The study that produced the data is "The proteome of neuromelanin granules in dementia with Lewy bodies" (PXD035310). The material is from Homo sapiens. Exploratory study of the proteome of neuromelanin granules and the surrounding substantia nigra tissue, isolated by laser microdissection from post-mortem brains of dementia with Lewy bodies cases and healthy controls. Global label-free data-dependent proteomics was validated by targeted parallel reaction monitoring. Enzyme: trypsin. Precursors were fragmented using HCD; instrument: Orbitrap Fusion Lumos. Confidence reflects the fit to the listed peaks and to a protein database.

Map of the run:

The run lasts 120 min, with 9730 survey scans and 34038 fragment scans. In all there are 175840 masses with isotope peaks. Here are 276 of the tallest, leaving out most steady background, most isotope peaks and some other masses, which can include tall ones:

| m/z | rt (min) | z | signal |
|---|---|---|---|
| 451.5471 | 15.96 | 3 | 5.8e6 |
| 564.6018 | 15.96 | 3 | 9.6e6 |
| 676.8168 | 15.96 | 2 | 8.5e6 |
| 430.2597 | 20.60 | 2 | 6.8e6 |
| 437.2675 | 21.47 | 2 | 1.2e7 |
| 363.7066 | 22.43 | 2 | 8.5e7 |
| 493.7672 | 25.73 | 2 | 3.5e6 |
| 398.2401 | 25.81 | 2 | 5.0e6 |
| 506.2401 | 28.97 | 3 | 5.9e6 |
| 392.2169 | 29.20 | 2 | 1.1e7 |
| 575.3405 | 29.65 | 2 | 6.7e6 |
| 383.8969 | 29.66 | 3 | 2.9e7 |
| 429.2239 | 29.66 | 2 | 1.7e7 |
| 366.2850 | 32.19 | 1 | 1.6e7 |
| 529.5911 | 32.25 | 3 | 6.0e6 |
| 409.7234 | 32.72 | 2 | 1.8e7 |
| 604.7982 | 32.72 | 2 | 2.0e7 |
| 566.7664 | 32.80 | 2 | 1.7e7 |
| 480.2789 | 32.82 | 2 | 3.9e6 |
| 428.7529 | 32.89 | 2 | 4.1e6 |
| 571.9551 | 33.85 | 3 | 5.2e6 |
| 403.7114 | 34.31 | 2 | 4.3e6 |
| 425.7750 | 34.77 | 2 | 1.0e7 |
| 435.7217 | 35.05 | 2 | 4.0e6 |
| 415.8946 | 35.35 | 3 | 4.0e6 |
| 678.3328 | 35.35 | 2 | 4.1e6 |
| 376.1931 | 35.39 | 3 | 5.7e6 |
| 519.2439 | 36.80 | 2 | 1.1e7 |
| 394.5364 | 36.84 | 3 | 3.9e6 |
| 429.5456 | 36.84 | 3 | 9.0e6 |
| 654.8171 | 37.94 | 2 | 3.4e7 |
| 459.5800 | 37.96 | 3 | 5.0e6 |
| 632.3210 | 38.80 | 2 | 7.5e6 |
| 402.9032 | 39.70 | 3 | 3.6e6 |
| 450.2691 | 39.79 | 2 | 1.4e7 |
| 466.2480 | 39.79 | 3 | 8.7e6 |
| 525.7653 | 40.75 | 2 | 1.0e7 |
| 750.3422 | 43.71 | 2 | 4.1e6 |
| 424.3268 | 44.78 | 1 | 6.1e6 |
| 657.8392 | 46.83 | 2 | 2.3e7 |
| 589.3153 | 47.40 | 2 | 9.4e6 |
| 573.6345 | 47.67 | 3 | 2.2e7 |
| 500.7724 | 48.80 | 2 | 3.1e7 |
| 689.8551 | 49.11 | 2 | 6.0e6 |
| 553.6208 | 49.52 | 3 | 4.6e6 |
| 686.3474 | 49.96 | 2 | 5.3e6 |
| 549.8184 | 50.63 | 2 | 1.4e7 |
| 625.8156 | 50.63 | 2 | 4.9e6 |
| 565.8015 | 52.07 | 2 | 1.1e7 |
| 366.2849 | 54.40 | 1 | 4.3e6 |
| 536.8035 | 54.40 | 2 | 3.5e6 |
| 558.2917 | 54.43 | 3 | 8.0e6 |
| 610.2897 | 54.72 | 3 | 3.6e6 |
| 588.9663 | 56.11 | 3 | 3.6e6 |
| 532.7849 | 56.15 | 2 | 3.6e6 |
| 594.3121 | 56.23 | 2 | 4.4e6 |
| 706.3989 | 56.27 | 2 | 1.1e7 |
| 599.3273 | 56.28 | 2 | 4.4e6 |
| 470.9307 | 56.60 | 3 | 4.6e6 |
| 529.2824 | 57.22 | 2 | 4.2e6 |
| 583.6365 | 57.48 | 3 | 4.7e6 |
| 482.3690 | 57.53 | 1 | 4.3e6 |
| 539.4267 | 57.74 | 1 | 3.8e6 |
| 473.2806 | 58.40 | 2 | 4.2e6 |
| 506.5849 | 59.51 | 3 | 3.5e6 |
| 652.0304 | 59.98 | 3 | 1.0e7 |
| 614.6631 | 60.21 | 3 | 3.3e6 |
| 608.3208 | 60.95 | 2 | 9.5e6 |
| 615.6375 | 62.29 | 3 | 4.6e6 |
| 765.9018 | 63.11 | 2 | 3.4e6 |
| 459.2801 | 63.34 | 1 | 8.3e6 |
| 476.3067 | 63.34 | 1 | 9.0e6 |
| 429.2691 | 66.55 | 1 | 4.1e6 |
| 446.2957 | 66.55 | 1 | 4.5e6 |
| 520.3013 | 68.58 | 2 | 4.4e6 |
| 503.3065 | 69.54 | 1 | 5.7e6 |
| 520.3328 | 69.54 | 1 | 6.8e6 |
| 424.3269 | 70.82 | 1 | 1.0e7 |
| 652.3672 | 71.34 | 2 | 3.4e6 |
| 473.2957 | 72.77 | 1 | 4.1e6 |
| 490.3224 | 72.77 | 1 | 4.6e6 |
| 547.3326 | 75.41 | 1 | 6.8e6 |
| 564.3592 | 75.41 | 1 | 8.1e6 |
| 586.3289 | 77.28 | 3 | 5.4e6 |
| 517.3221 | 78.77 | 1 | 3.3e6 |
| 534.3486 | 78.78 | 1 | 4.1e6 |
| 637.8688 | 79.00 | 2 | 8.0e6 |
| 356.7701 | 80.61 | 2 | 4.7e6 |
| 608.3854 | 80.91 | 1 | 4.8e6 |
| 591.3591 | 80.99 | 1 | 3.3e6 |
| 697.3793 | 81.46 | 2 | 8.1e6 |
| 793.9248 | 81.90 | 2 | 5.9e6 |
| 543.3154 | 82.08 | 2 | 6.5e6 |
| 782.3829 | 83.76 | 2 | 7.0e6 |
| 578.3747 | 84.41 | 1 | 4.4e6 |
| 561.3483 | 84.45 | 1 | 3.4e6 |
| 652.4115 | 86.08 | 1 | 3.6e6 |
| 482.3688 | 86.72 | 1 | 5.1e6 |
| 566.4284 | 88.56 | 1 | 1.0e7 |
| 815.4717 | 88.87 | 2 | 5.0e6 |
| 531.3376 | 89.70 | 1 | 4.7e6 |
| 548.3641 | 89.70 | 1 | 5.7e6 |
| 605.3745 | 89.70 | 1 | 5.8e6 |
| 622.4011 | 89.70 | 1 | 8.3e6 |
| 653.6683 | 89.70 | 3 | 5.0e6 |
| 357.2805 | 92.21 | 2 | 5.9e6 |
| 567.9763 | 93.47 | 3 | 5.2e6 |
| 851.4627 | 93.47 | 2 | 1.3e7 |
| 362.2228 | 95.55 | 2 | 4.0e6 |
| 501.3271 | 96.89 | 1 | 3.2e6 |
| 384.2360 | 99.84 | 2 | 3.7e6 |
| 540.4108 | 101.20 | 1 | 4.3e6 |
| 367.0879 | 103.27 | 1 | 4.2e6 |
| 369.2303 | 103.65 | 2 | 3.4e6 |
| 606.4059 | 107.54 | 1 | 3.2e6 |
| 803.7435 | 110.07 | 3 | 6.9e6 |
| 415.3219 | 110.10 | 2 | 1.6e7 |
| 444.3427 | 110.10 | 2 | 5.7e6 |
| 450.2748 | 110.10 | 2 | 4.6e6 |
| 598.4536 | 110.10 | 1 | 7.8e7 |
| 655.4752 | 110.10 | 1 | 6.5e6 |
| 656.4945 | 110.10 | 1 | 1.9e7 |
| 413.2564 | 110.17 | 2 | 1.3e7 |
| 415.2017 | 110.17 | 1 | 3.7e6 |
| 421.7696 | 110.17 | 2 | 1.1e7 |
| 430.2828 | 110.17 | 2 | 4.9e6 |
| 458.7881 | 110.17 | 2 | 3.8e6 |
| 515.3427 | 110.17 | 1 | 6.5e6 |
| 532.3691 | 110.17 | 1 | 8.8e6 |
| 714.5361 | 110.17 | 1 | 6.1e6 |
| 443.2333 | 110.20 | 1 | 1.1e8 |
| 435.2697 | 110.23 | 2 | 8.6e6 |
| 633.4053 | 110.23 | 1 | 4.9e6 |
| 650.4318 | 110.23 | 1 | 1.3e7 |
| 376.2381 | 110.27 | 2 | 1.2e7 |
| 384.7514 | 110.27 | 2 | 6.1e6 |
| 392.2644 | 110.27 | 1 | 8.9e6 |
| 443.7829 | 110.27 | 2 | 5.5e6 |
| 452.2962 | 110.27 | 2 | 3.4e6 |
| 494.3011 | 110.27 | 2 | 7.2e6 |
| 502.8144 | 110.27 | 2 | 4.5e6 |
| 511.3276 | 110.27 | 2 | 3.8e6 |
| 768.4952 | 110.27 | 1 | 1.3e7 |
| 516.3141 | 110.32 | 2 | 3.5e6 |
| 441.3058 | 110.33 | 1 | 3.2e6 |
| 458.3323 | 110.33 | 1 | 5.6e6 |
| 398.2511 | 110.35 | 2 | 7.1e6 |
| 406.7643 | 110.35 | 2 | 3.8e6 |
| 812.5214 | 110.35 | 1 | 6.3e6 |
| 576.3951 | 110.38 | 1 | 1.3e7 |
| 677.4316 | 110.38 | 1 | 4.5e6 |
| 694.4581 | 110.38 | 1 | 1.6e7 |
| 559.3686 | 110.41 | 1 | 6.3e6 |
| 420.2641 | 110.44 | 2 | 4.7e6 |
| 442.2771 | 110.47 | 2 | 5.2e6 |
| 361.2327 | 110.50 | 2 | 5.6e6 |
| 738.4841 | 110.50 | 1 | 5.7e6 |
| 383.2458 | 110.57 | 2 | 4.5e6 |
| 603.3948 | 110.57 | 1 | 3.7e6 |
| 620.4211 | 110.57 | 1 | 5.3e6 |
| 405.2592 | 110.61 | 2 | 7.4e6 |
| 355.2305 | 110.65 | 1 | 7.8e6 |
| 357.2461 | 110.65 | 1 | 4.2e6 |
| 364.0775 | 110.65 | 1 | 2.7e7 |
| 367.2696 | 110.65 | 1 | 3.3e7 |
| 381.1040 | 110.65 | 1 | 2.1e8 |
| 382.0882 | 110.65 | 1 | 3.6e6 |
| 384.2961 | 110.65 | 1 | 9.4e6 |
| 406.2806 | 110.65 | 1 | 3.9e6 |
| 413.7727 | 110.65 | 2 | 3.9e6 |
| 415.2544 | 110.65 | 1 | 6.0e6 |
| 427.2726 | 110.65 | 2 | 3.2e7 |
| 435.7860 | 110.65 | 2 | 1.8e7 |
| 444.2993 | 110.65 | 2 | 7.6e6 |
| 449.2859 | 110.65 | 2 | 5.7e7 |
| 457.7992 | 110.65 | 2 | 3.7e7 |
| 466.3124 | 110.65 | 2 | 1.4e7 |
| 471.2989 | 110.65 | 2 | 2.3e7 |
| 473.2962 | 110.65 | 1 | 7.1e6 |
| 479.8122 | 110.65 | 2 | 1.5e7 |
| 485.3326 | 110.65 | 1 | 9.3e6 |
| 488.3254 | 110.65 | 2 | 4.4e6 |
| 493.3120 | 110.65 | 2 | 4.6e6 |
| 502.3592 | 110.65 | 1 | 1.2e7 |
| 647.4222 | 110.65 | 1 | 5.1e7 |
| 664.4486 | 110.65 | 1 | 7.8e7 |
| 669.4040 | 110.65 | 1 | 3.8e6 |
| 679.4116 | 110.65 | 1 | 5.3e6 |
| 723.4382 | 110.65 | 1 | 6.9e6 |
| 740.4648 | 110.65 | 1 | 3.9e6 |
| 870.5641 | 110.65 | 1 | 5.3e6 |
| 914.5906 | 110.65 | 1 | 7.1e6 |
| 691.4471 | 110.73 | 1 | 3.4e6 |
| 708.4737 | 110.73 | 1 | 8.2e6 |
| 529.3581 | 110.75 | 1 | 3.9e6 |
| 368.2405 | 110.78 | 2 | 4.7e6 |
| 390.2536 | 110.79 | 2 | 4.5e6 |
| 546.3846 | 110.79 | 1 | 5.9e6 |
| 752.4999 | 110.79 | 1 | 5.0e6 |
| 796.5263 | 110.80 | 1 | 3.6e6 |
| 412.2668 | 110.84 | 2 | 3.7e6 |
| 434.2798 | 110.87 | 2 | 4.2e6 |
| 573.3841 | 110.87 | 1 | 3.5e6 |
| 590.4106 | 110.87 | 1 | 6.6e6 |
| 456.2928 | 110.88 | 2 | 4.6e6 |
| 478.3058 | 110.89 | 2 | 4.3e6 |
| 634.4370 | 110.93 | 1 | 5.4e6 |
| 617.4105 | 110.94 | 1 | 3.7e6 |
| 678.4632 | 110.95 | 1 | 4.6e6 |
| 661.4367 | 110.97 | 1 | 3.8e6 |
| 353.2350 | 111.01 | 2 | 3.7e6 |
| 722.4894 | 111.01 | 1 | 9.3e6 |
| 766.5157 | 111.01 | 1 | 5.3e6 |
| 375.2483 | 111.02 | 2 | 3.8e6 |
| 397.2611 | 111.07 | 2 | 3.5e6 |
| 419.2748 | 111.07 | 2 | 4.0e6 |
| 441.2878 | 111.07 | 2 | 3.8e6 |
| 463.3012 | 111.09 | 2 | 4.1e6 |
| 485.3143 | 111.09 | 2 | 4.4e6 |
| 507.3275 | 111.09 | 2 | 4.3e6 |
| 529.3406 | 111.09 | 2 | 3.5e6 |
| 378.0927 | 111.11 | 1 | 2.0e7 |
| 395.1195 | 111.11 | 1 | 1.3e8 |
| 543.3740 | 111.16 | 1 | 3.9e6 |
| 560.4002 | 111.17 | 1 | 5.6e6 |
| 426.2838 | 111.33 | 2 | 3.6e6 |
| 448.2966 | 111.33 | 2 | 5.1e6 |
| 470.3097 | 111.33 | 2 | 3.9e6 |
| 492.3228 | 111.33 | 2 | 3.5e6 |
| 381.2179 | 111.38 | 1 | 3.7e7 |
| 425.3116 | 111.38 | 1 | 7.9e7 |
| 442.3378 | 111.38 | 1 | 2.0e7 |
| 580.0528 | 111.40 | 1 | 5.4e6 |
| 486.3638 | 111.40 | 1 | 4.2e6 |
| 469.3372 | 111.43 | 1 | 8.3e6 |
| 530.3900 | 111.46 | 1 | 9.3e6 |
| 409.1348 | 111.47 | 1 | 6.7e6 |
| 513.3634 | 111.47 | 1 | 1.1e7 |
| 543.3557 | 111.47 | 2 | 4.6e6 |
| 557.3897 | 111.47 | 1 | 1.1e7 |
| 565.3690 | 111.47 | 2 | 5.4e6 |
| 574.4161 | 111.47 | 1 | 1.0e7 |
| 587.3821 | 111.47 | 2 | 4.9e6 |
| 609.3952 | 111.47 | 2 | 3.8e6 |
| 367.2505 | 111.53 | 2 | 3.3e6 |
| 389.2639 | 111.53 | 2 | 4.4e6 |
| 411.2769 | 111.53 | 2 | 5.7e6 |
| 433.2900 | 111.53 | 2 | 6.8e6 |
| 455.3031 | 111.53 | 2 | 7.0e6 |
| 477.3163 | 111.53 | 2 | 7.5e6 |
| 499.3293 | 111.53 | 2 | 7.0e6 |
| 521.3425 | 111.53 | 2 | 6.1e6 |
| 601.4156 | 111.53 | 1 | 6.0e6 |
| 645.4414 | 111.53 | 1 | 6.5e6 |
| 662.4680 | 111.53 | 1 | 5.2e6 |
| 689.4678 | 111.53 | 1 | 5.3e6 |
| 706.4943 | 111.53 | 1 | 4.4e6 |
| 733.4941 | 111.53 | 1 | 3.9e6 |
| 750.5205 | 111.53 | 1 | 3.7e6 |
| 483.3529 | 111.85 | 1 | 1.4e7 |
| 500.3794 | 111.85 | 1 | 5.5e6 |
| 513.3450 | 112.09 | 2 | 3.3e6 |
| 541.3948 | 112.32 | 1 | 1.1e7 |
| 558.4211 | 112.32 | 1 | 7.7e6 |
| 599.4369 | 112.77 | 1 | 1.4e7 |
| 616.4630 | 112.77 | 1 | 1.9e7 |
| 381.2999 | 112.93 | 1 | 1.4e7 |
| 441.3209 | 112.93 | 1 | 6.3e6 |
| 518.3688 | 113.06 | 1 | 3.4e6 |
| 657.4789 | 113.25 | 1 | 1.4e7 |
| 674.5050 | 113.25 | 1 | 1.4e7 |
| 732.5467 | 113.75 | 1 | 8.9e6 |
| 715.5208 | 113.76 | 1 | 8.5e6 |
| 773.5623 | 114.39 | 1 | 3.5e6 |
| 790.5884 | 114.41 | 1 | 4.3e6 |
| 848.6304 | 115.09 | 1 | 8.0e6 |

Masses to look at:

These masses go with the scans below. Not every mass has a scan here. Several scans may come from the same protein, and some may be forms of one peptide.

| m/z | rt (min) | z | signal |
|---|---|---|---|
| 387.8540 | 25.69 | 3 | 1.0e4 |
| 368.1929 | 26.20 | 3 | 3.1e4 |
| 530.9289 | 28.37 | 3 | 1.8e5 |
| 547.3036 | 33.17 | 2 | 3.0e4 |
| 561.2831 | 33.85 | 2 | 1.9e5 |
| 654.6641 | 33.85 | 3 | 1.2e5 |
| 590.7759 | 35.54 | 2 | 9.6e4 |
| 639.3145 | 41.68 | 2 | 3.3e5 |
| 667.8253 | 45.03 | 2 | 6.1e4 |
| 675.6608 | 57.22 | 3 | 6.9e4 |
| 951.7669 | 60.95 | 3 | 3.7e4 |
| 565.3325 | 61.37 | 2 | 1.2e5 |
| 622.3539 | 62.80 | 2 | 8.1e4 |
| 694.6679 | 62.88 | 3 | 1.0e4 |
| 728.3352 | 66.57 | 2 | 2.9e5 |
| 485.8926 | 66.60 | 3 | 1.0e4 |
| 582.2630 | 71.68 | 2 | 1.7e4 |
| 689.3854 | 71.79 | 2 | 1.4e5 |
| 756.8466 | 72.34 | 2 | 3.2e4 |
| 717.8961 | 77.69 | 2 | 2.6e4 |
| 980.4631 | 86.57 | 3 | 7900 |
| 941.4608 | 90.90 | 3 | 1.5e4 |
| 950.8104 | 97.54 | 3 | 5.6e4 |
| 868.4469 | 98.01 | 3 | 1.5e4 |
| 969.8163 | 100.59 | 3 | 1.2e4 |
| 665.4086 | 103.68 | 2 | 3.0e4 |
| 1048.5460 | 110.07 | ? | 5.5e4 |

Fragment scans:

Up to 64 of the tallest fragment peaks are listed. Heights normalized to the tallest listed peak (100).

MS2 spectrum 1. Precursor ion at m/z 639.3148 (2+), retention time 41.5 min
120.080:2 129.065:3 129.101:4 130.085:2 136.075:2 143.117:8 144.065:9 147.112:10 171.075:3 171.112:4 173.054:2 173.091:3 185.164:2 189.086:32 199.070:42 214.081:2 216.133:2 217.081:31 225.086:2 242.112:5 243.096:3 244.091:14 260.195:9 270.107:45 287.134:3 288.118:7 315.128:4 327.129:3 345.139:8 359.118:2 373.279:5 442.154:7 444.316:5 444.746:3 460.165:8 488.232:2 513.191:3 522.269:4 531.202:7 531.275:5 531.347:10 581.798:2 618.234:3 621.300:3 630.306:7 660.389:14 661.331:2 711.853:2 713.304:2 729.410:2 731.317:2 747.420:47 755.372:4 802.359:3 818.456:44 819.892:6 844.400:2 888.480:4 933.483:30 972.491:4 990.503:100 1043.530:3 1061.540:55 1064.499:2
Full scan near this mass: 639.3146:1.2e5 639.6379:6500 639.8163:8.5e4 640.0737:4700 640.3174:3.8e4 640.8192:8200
Labelled peaks: int. AG (129.065) | y1-H2O (129.101) | y1-NH3 (130.085) | y1 (147.112) | int. GD (173.054) | int. TA (173.091) | a2 (189.086) | b2-H2O (199.070) | b2 (217.081) | int. AGD (244.091) | y2 (260.195) | b3-H2O (270.107) | b3 (288.118) | int. AGDA (315.128) | b4-H2O (327.129) | b4 (345.139) | y3 (373.279) | b5-H2O (442.154) | y4 (444.316) | b5 (460.165) | b6-H2O (513.191) | y11-H2O++ (522.269) | b6 (531.202) | y11++ (531.275) | y5 (531.347) | y12++ (581.798) | b7 (618.234) | precursor-H2O++ (630.306) | y6 (660.389) | y7-H2O (729.410) | y7 (747.420) | y8 (818.456) | y9 (933.483) | y10-H2O (972.491) | y10 (990.503) | y11-H2O (1043.530) | y11 (1061.540)
Suggested sequence: DTAGDASESALLK
Posterior probability: 99%

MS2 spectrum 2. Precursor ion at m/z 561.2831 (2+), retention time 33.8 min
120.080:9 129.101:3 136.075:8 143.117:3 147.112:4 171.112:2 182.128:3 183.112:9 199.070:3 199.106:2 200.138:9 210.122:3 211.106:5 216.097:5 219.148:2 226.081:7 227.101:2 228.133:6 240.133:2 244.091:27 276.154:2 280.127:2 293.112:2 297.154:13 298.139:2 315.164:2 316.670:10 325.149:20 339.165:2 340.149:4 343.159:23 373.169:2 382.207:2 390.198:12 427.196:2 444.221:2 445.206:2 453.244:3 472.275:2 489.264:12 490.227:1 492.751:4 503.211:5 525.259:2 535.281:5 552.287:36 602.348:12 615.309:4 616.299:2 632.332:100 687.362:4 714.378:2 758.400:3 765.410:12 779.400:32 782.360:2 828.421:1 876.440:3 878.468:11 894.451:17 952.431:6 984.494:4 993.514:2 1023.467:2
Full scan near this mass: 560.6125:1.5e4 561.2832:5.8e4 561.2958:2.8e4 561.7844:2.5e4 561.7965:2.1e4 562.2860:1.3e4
Labelled peaks: immonium F (120.080) | a2 (216.097) | b2-H2O (226.081) | b2 (244.091) | a3 (315.164) | y6++ (316.670) | b3-H2O (325.149) | b3 (343.159) | b4 (490.227) | y5 (535.281) | y6-NH3 (615.309) | y6 (632.332) | y7 (779.400) | y8 (878.468)
Suggested sequence: ENVFPGTTTR
Posterior probability: 90%
Further peaks fit a co-eluting peptide: QVEYLVNEK, charge 2, m/z 561.30; its peaks: y1 (147.112) | b2 (228.133) | y2 (276.154) | y3 (390.198) | y4 (489.264) | y5 (602.348) | y6 (765.410) | y7 (894.451) | y8 (993.514)

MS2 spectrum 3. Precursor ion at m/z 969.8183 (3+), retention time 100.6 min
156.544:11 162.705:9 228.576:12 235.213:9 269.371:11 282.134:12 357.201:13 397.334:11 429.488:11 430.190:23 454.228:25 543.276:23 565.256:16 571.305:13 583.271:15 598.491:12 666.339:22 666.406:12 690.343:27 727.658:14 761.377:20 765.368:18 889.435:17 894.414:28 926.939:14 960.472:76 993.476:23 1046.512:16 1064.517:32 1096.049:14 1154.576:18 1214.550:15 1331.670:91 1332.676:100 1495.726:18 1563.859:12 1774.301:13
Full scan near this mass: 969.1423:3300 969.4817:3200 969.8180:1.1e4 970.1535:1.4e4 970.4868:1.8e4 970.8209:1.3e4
Labelled peaks: b4 (430.190) | int. PVEQ (454.228) | b5 (543.276) | y5 (565.256) | y13++ (666.339) | b6 (690.343) | b7 (761.377) | y7 (765.368) | b8 (889.435) | y8 (894.414) | b9 (960.472) | y9 (993.476) | y10-H2O (1046.512) | y10 (1064.517) | y13 (1331.670) | y13 isotope (1332.676)
Suggested sequence: [Carbamidomethyl]-VSGELFAQAPVEQYPGIAVETVTDSSR
Posterior probability: 75%

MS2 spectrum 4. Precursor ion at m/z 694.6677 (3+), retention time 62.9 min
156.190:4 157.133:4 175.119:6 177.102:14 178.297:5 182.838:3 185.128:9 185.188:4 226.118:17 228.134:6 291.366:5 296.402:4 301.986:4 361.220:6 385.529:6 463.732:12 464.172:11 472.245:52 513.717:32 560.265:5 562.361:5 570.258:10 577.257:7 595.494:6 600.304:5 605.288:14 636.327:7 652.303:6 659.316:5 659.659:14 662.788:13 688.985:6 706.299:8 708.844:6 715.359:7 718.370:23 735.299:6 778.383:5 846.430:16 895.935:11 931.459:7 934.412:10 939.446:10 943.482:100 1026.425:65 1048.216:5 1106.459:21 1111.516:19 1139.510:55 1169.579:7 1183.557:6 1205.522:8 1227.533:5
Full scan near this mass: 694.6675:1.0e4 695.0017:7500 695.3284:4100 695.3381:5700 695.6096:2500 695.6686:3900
Labelled peaks: y1 (175.119) | a1 (177.102) | int. PQ (226.118) | int. NI (228.134) | y3 (361.220) | y8-NH3++ (463.732) | y8++ (472.245) | b8++ (513.717) | b9++ (570.258) | y5 (605.288) | precursor-NH3+++ (688.985) | y6 (718.370) | y7 (846.430) | y15++ (895.935) | y16++ (939.446) | y8 (943.482) | b8 (1026.425) | a9 (1111.516) | b9 (1139.510)
Suggested sequence: [Carbamidomethyl]-FSGYREDNIPQLEDVSR
Posterior probability: 75%

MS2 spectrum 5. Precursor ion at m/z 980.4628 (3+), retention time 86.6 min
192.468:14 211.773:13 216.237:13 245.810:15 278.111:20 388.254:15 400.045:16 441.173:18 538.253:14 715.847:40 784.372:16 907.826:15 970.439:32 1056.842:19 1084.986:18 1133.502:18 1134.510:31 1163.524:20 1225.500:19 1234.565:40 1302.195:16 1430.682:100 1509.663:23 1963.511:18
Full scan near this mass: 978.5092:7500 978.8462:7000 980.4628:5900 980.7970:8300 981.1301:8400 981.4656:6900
Labelled peaks: int. YN (278.111) | y3 (388.254) | int. YYN (441.173) | y13++ (715.847) | b6 (784.372) | b8 (970.439) | b9 (1133.502) | y20-NH3++ (1134.510) | y10 (1163.524) | y11 (1234.565) | y13 (1430.682) | b12 (1509.663)
Suggested sequence: [Carbamidomethyl]-LLNQEEGEYYNVPVADADNC[Carbamidomethyl]SLLQK
Posterior probability: 35%

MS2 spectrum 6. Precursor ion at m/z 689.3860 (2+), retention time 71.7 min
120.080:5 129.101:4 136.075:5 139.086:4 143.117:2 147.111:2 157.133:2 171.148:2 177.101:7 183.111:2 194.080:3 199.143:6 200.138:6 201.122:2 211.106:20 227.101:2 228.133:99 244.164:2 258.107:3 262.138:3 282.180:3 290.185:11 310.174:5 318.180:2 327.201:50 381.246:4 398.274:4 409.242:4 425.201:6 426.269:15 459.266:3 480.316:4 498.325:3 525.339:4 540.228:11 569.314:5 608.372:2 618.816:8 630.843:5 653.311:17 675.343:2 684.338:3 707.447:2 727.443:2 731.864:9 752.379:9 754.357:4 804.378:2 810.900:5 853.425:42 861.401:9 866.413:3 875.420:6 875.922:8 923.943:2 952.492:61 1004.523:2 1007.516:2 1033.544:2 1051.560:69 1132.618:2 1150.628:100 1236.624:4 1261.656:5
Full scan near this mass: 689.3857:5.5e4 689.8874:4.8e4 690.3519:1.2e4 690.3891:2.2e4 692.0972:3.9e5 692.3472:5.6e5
Labelled peaks: y1-H2O (129.101) | immonium Y (136.075) | y1 (147.111) | int. VV-CO (171.148) | int. VT-H2O (183.111) | int. VV (199.143) | a2 (200.138) | int. VT (201.122) | b2-NH3 (211.106) | b2 (228.133) | y2 (262.138) | b3-NH3 (310.174) | b3 (327.201) | a4 (398.274) | b4-NH3 (409.242) | y3 (425.201) | b4 (426.269) | b5 (525.339) | y4 (540.228) | b6-H2O (608.372) | y11-H2O++ (630.843) | y5 (653.311) | b7-H2O (707.447) | y6 (752.379) | y7 (853.425) | y8 (952.492) | y9-H2O (1033.544) | y9 (1051.560) | y10-H2O (1132.618) | y10 (1150.628) | y11-NH3 (1261.656)
Suggested sequence: VQVVVTVLDYDK
Posterior probability: 99%

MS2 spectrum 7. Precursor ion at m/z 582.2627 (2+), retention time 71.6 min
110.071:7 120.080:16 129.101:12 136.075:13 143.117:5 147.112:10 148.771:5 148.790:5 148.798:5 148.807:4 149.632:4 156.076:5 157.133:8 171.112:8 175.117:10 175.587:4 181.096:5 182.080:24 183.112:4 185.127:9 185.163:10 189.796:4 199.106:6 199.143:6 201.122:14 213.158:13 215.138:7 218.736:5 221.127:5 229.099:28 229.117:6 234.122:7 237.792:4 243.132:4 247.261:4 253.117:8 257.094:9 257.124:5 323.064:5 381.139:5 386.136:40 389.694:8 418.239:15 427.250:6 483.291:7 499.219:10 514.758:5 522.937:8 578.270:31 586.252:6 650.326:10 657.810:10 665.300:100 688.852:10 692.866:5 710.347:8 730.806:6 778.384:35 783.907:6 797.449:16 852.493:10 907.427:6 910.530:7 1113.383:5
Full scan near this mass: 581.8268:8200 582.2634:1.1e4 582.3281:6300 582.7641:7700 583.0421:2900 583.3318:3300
Labelled peaks: y1 (175.117) | int. LS-H2O (183.112) | int. LS (201.122) | int. IE-CO (215.138) | a2 (229.099) | int. IE (243.132) | b2 (257.094) | b3 (386.136) | y7++ (389.694) | y4 (418.239) | b4 (499.219) | y5 (578.270) | b5 (586.252) | y6 (665.300) | y7 (778.384) | y8 (907.427)
Suggested sequence: C[Pyro-carbamidomethyl]IELSC[Carbamidomethyl]GSVR
Posterior probability: 75%

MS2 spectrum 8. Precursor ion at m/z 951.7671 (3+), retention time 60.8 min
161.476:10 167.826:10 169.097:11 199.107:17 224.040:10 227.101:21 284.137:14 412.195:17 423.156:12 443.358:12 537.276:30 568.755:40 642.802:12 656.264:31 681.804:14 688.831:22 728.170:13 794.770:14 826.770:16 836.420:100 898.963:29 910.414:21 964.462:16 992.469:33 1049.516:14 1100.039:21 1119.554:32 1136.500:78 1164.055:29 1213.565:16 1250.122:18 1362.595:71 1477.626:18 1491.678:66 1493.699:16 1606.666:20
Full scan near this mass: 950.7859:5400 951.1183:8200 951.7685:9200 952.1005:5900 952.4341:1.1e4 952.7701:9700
Labelled peaks: int. PT (199.107) | int. PE (227.101) | int. PW (284.137) | int. PWQ (412.195) | b4 (537.276) | y9++ (568.755) | int. PWQED (656.264) | y11++ (681.804) | b11++ (688.831) | b7 (836.420) | y7 (910.414) | b9 (1119.554) | y9 (1136.500) | y11 (1362.595) | y12 (1477.626) | b12 (1491.678) | y13 (1606.666)
Suggested sequence: [Carbamidomethyl]-RPPEPTTPWQEDPEPEDENLYEK
Posterior probability: 30%

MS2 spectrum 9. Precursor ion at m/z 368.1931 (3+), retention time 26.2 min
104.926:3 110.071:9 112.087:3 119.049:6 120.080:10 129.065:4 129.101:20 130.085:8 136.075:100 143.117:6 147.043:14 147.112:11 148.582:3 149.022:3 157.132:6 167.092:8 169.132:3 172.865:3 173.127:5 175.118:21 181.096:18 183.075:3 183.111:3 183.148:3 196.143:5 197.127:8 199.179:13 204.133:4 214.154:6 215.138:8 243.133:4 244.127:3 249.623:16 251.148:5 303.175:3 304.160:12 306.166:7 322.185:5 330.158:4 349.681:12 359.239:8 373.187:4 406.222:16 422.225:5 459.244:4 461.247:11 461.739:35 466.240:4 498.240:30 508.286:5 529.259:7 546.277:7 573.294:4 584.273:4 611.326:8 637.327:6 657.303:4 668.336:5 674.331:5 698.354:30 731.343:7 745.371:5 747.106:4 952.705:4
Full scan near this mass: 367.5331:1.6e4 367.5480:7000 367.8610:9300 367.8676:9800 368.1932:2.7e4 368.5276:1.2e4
Labelled peaks: immonium H (110.071) | immonium R-NH3 (112.087) | immonium Y (136.075) | y1 (175.118) | y3++ (249.623) | y2 (304.160) | y4++ (306.166) | y5++ (349.681) | y6++ (406.222) | y7-H2O++ (461.247) | y7-NH3++ (461.739) | y3 (498.240) | int. LSIH[Carbamidomethyl] (508.286) | y4 (611.326) | y5 (698.354)
Suggested sequence: YQLSIH[Carbamidomethyl]ER
Posterior probability: 75%

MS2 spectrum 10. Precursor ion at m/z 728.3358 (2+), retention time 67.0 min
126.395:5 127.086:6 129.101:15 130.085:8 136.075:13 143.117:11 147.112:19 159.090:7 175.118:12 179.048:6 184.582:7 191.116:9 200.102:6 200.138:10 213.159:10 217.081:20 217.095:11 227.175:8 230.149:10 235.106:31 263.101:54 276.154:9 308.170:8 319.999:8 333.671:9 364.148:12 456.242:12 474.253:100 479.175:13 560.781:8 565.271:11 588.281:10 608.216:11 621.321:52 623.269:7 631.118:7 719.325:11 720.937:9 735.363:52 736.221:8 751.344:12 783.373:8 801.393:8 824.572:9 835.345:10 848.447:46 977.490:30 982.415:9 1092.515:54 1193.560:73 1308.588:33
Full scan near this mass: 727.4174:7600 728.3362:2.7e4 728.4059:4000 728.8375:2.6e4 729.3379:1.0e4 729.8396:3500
Labelled peaks: y1-H2O (129.101) | y1-NH3 (130.085) | y1 (147.112) | int. DT (217.081) | a2 (235.106) | b2 (263.101) | y2 (276.154) | b3 (364.148) | y4-H2O (456.242) | y4 (474.253) | b4 (479.175) | y10-H2O++ (588.281) | b5 (608.216) | y5 (621.321) | precursor-H2O++ (719.325) | y6 (735.363) | b7 (835.345) | y7 (848.447) | y8 (977.490) | b8 (982.415) | y9 (1092.515) | y10 (1193.560) | y11 (1308.588)
Suggested sequence: FDTDELNFPTEK
Posterior probability: 99%

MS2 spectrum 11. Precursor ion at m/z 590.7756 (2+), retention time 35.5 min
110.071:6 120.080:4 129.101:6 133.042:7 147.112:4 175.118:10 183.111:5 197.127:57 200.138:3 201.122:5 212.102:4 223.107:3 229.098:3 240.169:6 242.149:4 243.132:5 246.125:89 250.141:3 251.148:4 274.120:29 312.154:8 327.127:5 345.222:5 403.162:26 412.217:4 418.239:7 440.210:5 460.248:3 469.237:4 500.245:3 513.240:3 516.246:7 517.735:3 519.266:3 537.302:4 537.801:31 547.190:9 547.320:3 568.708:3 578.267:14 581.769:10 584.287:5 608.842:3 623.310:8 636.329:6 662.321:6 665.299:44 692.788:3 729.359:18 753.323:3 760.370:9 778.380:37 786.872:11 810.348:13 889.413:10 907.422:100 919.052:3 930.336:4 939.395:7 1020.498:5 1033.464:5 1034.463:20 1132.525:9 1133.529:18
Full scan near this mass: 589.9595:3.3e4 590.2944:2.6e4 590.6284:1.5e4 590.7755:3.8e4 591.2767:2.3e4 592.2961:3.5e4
Labelled peaks: a1 (133.042) | y1 (175.118) | int. LS-H2O (183.111) | int. LS (201.122) | int. IE (243.132) | a2 (246.125) | b2 (274.120) | b3 (403.162) | y4 (418.239) | b4 (516.246) | y5 (578.267) | precursor-H2O++ (581.769) | y6 (665.299) | y7-H2O (760.370) | y7 (778.380) | y8-H2O (889.413) | y8 (907.422) | y9 (1020.498)
Suggested sequence: C[Carbamidomethyl]IELSC[Carbamidomethyl]GSVR
Posterior probability: 99%

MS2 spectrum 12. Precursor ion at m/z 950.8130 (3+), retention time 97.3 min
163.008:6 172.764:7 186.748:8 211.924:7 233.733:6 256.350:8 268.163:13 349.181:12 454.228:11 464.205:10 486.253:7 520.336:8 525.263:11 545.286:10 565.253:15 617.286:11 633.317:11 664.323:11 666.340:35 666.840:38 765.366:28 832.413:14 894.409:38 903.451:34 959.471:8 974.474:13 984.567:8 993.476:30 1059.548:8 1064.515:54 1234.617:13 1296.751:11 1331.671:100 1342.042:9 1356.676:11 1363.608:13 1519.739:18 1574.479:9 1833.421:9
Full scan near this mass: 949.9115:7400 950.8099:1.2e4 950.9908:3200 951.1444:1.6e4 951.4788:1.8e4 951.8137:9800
Labelled peaks: int. APV (268.163) | y3 (349.181) | int. PVEQ (454.228) | y4 (464.205) | b5 (486.253) | y5 (565.253) | int. PVEQY (617.286) | b6 (633.317) | y6 (664.323) | y13++ (666.340) | y13++ isotope (666.840) | y7 (765.366) | b8 (832.413) | y8 (894.409) | b9 (903.451) | y18++ (974.474) | y9 (993.476) | y10 (1064.515) | y12 (1234.617) | y13 (1331.671) | b13 (1356.676) | b14 (1519.739)
Suggested sequence: VSGELFAQAPVEQYPGIAVETVTDSSR
Posterior probability: 99%

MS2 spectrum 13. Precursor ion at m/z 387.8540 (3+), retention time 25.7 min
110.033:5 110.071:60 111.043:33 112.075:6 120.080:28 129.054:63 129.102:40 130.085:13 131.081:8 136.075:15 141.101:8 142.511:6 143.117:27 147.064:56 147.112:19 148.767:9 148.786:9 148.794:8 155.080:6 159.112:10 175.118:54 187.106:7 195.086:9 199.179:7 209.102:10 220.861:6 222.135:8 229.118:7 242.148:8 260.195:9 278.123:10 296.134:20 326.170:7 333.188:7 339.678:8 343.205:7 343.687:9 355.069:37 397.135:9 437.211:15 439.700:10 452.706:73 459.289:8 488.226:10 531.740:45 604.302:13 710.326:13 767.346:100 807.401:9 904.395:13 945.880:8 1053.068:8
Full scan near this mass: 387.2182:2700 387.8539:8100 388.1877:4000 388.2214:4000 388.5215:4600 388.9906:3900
Labelled peaks: immonium H (110.071) | immonium F (120.080) | a2 (159.112) | y1 (175.118) | b2 (187.106) | int. HG (195.086) | int. AH (209.102) | int. SAH-H2O (278.123) | int. SAH (296.134) | y3 (437.211) | y7++ (452.706) | y8++ (488.226) | y9++ (531.740) | y5 (710.326) | y6 (767.346)
Suggested sequence: VSAHGC[Carbamidomethyl]LFDR
Posterior probability: 99%

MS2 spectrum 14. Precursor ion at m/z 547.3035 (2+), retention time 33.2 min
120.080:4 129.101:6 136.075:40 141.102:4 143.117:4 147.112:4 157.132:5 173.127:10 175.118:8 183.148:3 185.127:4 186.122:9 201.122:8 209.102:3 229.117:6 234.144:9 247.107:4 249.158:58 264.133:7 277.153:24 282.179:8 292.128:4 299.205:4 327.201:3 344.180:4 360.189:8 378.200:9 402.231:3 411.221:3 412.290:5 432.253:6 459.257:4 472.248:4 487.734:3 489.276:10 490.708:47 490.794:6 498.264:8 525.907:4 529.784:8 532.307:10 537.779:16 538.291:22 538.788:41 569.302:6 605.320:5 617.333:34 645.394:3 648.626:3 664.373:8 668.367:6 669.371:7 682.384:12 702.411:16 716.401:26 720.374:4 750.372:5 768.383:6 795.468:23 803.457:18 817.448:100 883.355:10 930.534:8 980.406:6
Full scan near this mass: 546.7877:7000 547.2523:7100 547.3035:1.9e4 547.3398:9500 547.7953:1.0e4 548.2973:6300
Labelled peaks: immonium Y (136.075) | int. TV-CO (173.127) | y1 (175.118) | int. TV (201.122) | a2 (249.158) | b2 (277.153) | b3-H2O (360.189) | b3 (378.200) | b4-H2O (459.257) | y4-NH3 (472.248) | y4 (489.276) | precursor-H2O++ (538.291) | precursor-NH3++ (538.788) | b5 (605.320) | y5 (617.333) | y6 (716.401) | y7 (817.448) | y8 (930.534)
Suggested sequence: YLTVQNTVR
Posterior probability: 99%

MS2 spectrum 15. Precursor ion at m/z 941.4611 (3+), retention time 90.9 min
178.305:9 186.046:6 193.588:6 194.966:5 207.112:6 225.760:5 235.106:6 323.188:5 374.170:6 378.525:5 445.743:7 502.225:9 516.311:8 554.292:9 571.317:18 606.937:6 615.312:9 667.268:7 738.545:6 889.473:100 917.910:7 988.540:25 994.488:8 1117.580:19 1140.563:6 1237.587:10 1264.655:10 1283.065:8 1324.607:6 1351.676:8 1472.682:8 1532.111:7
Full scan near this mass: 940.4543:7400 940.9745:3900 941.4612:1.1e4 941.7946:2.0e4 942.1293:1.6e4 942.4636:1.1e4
Labelled peaks: int. SF-CO (207.112) | int. SF (235.106) | int. PFE (374.170) | int. PFEQ (502.225) | y4 (516.311) | b5-NH3 (554.292) | b5 (571.317) | int. PFEQI (615.312) | int. PYYNE (667.268) | y7 (889.473) | b15++ (917.910) | y8 (988.540) | b8 (994.488) | y9 (1117.580) | b10 (1237.587) | y10 (1264.655) | b11 (1324.607) | y11 (1351.676)
Suggested sequence: KNTLNPYYNESFSFEVPFEQIQK
Posterior probability: 99%

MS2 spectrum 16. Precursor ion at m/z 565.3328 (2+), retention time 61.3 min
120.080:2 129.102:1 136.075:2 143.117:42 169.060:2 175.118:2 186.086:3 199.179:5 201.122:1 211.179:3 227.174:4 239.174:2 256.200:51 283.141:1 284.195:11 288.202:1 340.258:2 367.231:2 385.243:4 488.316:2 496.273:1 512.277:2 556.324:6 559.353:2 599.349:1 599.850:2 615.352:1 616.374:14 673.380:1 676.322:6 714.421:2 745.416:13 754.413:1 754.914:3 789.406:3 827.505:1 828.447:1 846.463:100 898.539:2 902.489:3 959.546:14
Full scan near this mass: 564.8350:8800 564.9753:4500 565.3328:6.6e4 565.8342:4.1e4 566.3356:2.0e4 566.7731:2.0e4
Labelled peaks: a1 (143.117) | y1 (175.118) | int. IL-CO (199.179) | int. SI (201.122) | int. IL (227.174) | a2 (256.200) | b2 (284.195) | y2 (288.202) | b3-H2O (367.231) | b3 (385.243) | y4 (488.316) | b4-H2O (496.273) | precursor-H2O++ (556.324) | y5 (559.353) | y6-NH3 (599.349) | y6 (616.374) | y7 (745.416) | y8-H2O (828.447) | y8 (846.463) | y9 (959.546)
Suggested sequence: [Carbamidomethyl]-IITEGASILR
Posterior probability: 85%

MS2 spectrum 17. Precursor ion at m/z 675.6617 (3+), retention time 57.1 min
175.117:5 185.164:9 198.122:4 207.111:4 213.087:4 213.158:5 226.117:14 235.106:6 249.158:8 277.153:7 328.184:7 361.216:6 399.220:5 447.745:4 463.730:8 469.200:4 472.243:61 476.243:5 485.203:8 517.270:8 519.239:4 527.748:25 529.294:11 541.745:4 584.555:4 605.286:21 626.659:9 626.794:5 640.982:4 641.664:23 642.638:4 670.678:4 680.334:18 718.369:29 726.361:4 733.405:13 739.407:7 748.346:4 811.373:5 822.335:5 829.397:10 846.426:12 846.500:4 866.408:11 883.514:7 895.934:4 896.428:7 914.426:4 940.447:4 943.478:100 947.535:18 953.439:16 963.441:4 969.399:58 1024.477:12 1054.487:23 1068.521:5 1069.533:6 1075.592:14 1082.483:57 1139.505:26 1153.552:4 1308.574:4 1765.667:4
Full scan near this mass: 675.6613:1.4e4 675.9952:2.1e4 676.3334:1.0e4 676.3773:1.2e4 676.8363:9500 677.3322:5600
Labelled peaks: y1 (175.117) | int. PQ-CO (198.122) | a2 (207.111) | int. PQ (226.117) | b2 (235.106) | y3 (361.216) | y8-NH3++ (463.730) | y8++ (472.243) | y4 (476.243) | b8++ (485.203) | b9++ (541.745) | y5 (605.286) | y6 (718.369) | y7-NH3 (829.397) | y7 (846.426) | y15++ (895.934) | y15++ isotope (896.428) | y8 (943.478) | b8 (969.399) | a9 (1054.487) | b9 (1082.483)
Suggested sequence: FSGYREDNIPQLEDVSR
Posterior probability: 99%

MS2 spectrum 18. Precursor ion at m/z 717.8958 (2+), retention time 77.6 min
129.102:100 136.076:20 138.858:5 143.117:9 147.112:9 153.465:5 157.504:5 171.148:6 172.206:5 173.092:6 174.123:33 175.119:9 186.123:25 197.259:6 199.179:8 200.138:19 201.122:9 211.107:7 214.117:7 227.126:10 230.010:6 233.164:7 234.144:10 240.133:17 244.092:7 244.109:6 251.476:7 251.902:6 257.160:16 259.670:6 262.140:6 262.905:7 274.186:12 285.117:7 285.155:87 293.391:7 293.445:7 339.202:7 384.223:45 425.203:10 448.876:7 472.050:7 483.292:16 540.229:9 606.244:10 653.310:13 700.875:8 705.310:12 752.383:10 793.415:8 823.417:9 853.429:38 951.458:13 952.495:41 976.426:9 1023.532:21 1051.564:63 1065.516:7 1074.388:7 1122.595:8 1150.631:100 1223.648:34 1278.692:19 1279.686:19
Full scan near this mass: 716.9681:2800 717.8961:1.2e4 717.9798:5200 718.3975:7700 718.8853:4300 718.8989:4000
Against scan 6, the neutral mass is about 57.02 Da heavier. Recurring here: scan 6's y3, y4, y5, y6, y7, y8, y9 and y10. Shifted by that mass: that scan's b2 to 285.155, b3 to 384.223, b4 to 483.292.
Labelled peaks: a1 (129.102) | immonium Y (136.076) | y1 (147.112) | int. VT (201.122) | a2 (257.160) | y2 (262.140) | b2 (285.155) | b3 (384.223) | y3 (425.203) | b4 (483.292) | y4 (540.229) | y5 (653.310) | y6 (752.383) | y7 (853.429) | y8 (952.495) | y9 (1051.564) | y10 (1150.631) | y11 (1278.692) | y11 isotope (1279.686)
Suggested sequence: [Carbamidomethyl]-VQVVVTVLDYDK
Posterior probability: 90%

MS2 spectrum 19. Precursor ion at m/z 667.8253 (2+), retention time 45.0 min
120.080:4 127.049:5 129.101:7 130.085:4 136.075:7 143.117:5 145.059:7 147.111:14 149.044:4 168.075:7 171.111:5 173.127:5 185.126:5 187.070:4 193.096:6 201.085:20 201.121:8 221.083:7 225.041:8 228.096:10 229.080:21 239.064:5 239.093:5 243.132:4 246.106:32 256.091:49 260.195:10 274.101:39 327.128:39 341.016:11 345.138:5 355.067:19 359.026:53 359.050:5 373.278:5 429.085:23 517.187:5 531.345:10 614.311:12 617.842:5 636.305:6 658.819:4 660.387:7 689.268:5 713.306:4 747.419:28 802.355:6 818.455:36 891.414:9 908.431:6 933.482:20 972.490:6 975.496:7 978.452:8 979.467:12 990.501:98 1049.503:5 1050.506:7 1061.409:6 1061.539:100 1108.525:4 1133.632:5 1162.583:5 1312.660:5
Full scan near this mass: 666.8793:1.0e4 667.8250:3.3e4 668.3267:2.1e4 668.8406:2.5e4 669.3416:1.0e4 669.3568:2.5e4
Against scan 1, this peptide measures about 57.02 Da heavier. Shared peaks include scan 1's y3, y5, y6, y7, y8, y9, y10 and y11. Moved by the same mass: that scan's b2 to 274.101, b3 to 345.138, b5 to 517.187.
Labelled peaks: y1-H2O (129.101) | y1-NH3 (130.085) | a1 (145.059) | y1 (147.111) | int. AL (185.126) | int. DA (187.070) | a2 (246.106) | b2-H2O (256.091) | y2 (260.195) | b2 (274.101) | b3-H2O (327.128) | b3 (345.138) | y3 (373.278) | b5 (517.187) | y5 (531.345) | precursor-H2O++ (658.819) | y6 (660.387) | y7 (747.419) | y8 (818.455) | y9 (933.482) | y10-H2O (972.490) | y10 (990.501) | y11 (1061.539) | y12 (1162.583)
Suggested sequence: [Carbamidomethyl]-DTAGDASESALLK
Posterior probability: 80%
Lower-ranked matches: D[Carbamidomethyl]TAGDASESALLK, 10%
The doubt is over which residue is modified.

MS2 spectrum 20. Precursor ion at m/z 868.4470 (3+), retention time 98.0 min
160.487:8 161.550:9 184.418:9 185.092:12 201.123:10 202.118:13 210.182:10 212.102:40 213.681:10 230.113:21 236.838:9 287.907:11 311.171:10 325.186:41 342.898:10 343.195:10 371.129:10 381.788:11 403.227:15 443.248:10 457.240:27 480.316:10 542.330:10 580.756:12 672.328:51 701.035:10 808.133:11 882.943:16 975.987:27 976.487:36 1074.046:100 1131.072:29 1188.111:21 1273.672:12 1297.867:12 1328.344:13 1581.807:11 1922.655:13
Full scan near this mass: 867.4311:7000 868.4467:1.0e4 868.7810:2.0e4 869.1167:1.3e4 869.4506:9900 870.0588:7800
Labelled peaks: y3++ (202.118) | b2-H2O (212.102) | b2 (230.113) | int. NPV (311.171) | b3-H2O (325.186) | b3 (343.195) | y3 (403.227) | b4 (457.240) | y6 (672.328) | y15++ (882.943) | y16++ (975.987) | y16++ isotope (976.487) | y18++ (1074.046) | y19++ (1131.072) | y11 (1273.672)
Suggested sequence: [Carbamidomethyl]-ATLNPVWNETFVFNLKPGDVER
Posterior probability: 40%

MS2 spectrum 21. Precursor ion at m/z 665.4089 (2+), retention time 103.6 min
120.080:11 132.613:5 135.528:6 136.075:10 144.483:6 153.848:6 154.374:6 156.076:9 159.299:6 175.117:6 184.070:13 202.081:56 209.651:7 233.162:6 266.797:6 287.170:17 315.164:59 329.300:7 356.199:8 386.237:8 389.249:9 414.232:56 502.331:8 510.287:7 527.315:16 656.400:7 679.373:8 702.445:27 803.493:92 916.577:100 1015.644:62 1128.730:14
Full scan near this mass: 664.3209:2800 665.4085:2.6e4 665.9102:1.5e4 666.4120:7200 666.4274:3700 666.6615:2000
Labelled peaks: y1 (175.117) | b2-H2O (184.070) | b2 (202.081) | a3 (287.170) | b3 (315.164) | a4 (386.237) | y3 (389.249) | b4 (414.232) | y4 (502.331) | b5 (527.315) | precursor-H2O++ (656.400) | y6 (702.445) | y7 (803.493) | y8 (916.577) | y9 (1015.644) | y10 (1128.730)
Suggested sequence: [Carbamidomethyl]-SGLVLTSILTLR
Posterior probability: 75%

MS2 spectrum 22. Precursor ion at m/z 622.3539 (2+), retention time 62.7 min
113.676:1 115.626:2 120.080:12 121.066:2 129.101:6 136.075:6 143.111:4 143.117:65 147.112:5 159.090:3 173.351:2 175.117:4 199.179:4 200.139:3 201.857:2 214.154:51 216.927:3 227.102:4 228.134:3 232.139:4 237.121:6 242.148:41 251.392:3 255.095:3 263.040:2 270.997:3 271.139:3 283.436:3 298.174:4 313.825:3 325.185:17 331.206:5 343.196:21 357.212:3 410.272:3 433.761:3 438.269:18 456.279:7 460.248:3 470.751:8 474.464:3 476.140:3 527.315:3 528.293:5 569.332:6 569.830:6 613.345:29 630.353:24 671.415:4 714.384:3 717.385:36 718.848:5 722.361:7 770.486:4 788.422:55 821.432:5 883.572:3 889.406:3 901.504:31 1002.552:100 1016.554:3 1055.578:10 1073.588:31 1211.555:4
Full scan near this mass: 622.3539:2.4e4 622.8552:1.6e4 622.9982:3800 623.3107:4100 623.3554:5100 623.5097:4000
Labelled peaks: a1 (143.117) | y1 (175.117) | a2 (214.154) | y2 (232.139) | b2 (242.148) | b3-H2O (325.185) | y3 (331.206) | b3 (343.196) | int. ATLA (357.212) | b4-H2O (438.269) | b4 (456.279) | y4 (460.248) | b5 (527.315) | y11-H2O++ (528.293) | precursor-H2O++ (613.345) | y6 (630.353) | y7 (717.385) | y8 (788.422) | y9 (901.504) | y10 (1002.552) | y11-H2O (1055.578) | y11 (1073.588)
Suggested sequence: [Carbamidomethyl]-IATLASGLEVGR
Posterior probability: 80%

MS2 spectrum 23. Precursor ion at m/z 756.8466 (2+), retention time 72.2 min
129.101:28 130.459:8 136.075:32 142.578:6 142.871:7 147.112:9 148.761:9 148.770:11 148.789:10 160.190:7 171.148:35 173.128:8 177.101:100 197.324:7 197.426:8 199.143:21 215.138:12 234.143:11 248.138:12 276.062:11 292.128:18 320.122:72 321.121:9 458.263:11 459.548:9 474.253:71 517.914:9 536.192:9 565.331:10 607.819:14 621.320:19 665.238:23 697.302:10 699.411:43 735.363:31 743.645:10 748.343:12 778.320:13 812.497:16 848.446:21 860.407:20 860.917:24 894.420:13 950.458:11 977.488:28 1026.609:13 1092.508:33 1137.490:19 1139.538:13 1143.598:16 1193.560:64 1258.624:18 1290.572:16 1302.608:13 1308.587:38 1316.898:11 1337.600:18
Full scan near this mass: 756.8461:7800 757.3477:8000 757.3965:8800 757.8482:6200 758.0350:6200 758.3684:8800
Compared with scan 10, this peptide measures about 57.02 Da heavier. Recurring here: scan 10's y4, y5, y6, y7, y8, y9, y10 and y11. Moved by the same mass: that scan's b2 to 320.122, b4 to 536.192, b5 to 665.238.
Labelled peaks: y1-H2O (129.101) | y1 (147.112) | a1 (177.101) | a2 (292.128) | b2 (320.122) | y4 (474.253) | b4 (536.192) | y5 (621.320) | b5 (665.238) | y6 (735.363) | b6 (778.320) | y7 (848.446) | y8 (977.488) | y9 (1092.508) | y10 (1193.560) | y11-H2O (1290.572) | y11 (1308.587)
Suggested sequence: [Carbamidomethyl]-FDTDELNFPTEK
Posterior probability: 85%

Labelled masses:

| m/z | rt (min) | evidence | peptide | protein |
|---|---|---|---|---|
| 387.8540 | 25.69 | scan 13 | VSAHGC[Carbamidomethyl]LFDR | PTPRN |
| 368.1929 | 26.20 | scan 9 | YQLSIH[Carbamidomethyl]ER (uncertain) | ATP1A2, if the peptide is right |
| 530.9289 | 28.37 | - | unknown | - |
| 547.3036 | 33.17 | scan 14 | YLTVQNTVR | ACOT9 |
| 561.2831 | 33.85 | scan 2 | ENVFPGTTTR | PRKCG |
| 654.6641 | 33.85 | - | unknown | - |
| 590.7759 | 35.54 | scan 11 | C[Carbamidomethyl]IELSC[Carbamidomethyl]GSVR | ATP1A2 |
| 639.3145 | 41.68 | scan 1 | DTAGDASESALLK | ATP1A2 |
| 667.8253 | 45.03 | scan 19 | [Carbamidomethyl]-DTAGDASESALLK (site uncertain) | ATP1A2 |
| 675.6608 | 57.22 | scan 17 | FSGYREDNIPQLEDVSR | TH |
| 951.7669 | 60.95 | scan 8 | [Carbamidomethyl]-RPPEPTTPWQEDPEPEDENLYEK (only a guess) | NDUFB11, if the peptide is right |
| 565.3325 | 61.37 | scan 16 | [Carbamidomethyl]-IITEGASILR | PPP3CA |
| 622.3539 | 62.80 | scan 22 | [Carbamidomethyl]-IATLASGLEVGR (uncertain) | ATP1A2, if the peptide is right |
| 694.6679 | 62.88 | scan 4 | [Carbamidomethyl]-FSGYREDNIPQLEDVSR (uncertain) | TH, if the peptide is right |
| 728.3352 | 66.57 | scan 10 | FDTDELNFPTEK | ATP1A2 |
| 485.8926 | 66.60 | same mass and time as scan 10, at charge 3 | FDTDELNFPTEK | ATP1A2 |
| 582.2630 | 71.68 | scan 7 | C[Pyro-carbamidomethyl]IELSC[Carbamidomethyl]GSVR (uncertain) | ATP1A2, if the peptide is right |
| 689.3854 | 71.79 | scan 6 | VQVVVTVLDYDK | SYT1 (or a close relative) |
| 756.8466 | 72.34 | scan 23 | [Carbamidomethyl]-FDTDELNFPTEK | ATP1A2 |
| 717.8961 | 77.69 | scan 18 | [Carbamidomethyl]-VQVVVTVLDYDK | SYT1 (or a close relative) |
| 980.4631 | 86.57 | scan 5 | [Carbamidomethyl]-LLNQEEGEYYNVPVADADNC[Carbamidomethyl]SLLQK (only a guess) | PRKCG, if the peptide is right |
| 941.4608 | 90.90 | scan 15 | KNTLNPYYNESFSFEVPFEQIQK | SYT1 |
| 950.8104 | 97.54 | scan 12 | VSGELFAQAPVEQYPGIAVETVTDSSR | NECAP1 |
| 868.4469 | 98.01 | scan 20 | [Carbamidomethyl]-ATLNPVWNETFVFNLKPGDVER (only a guess) | PRKCG, if the peptide is right |
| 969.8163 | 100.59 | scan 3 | [Carbamidomethyl]-VSGELFAQAPVEQYPGIAVETVTDSSR (uncertain) | NECAP1, if the peptide is right |
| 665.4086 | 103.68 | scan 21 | [Carbamidomethyl]-SGLVLTSILTLR (uncertain) | MAG, if the peptide is right |
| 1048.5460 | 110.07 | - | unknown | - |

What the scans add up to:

- Scans 1, 10, 11, 19 and 23: 3 peptides of Sodium/potassium-transporting ATPase subunit alpha-2 (ATP1A2, P50993). These scans cover residues 444-466 and 568-579 of its 1020 residues. Scans 7, 9 and 22 may belong here too.
- Scans 6, 15 and 18: 2 peptides of Synaptotagmin-1 (SYT1, P21579). These scans cover residues 333-367 of its 422 residues. 1 of the peptides could also come from a close relative.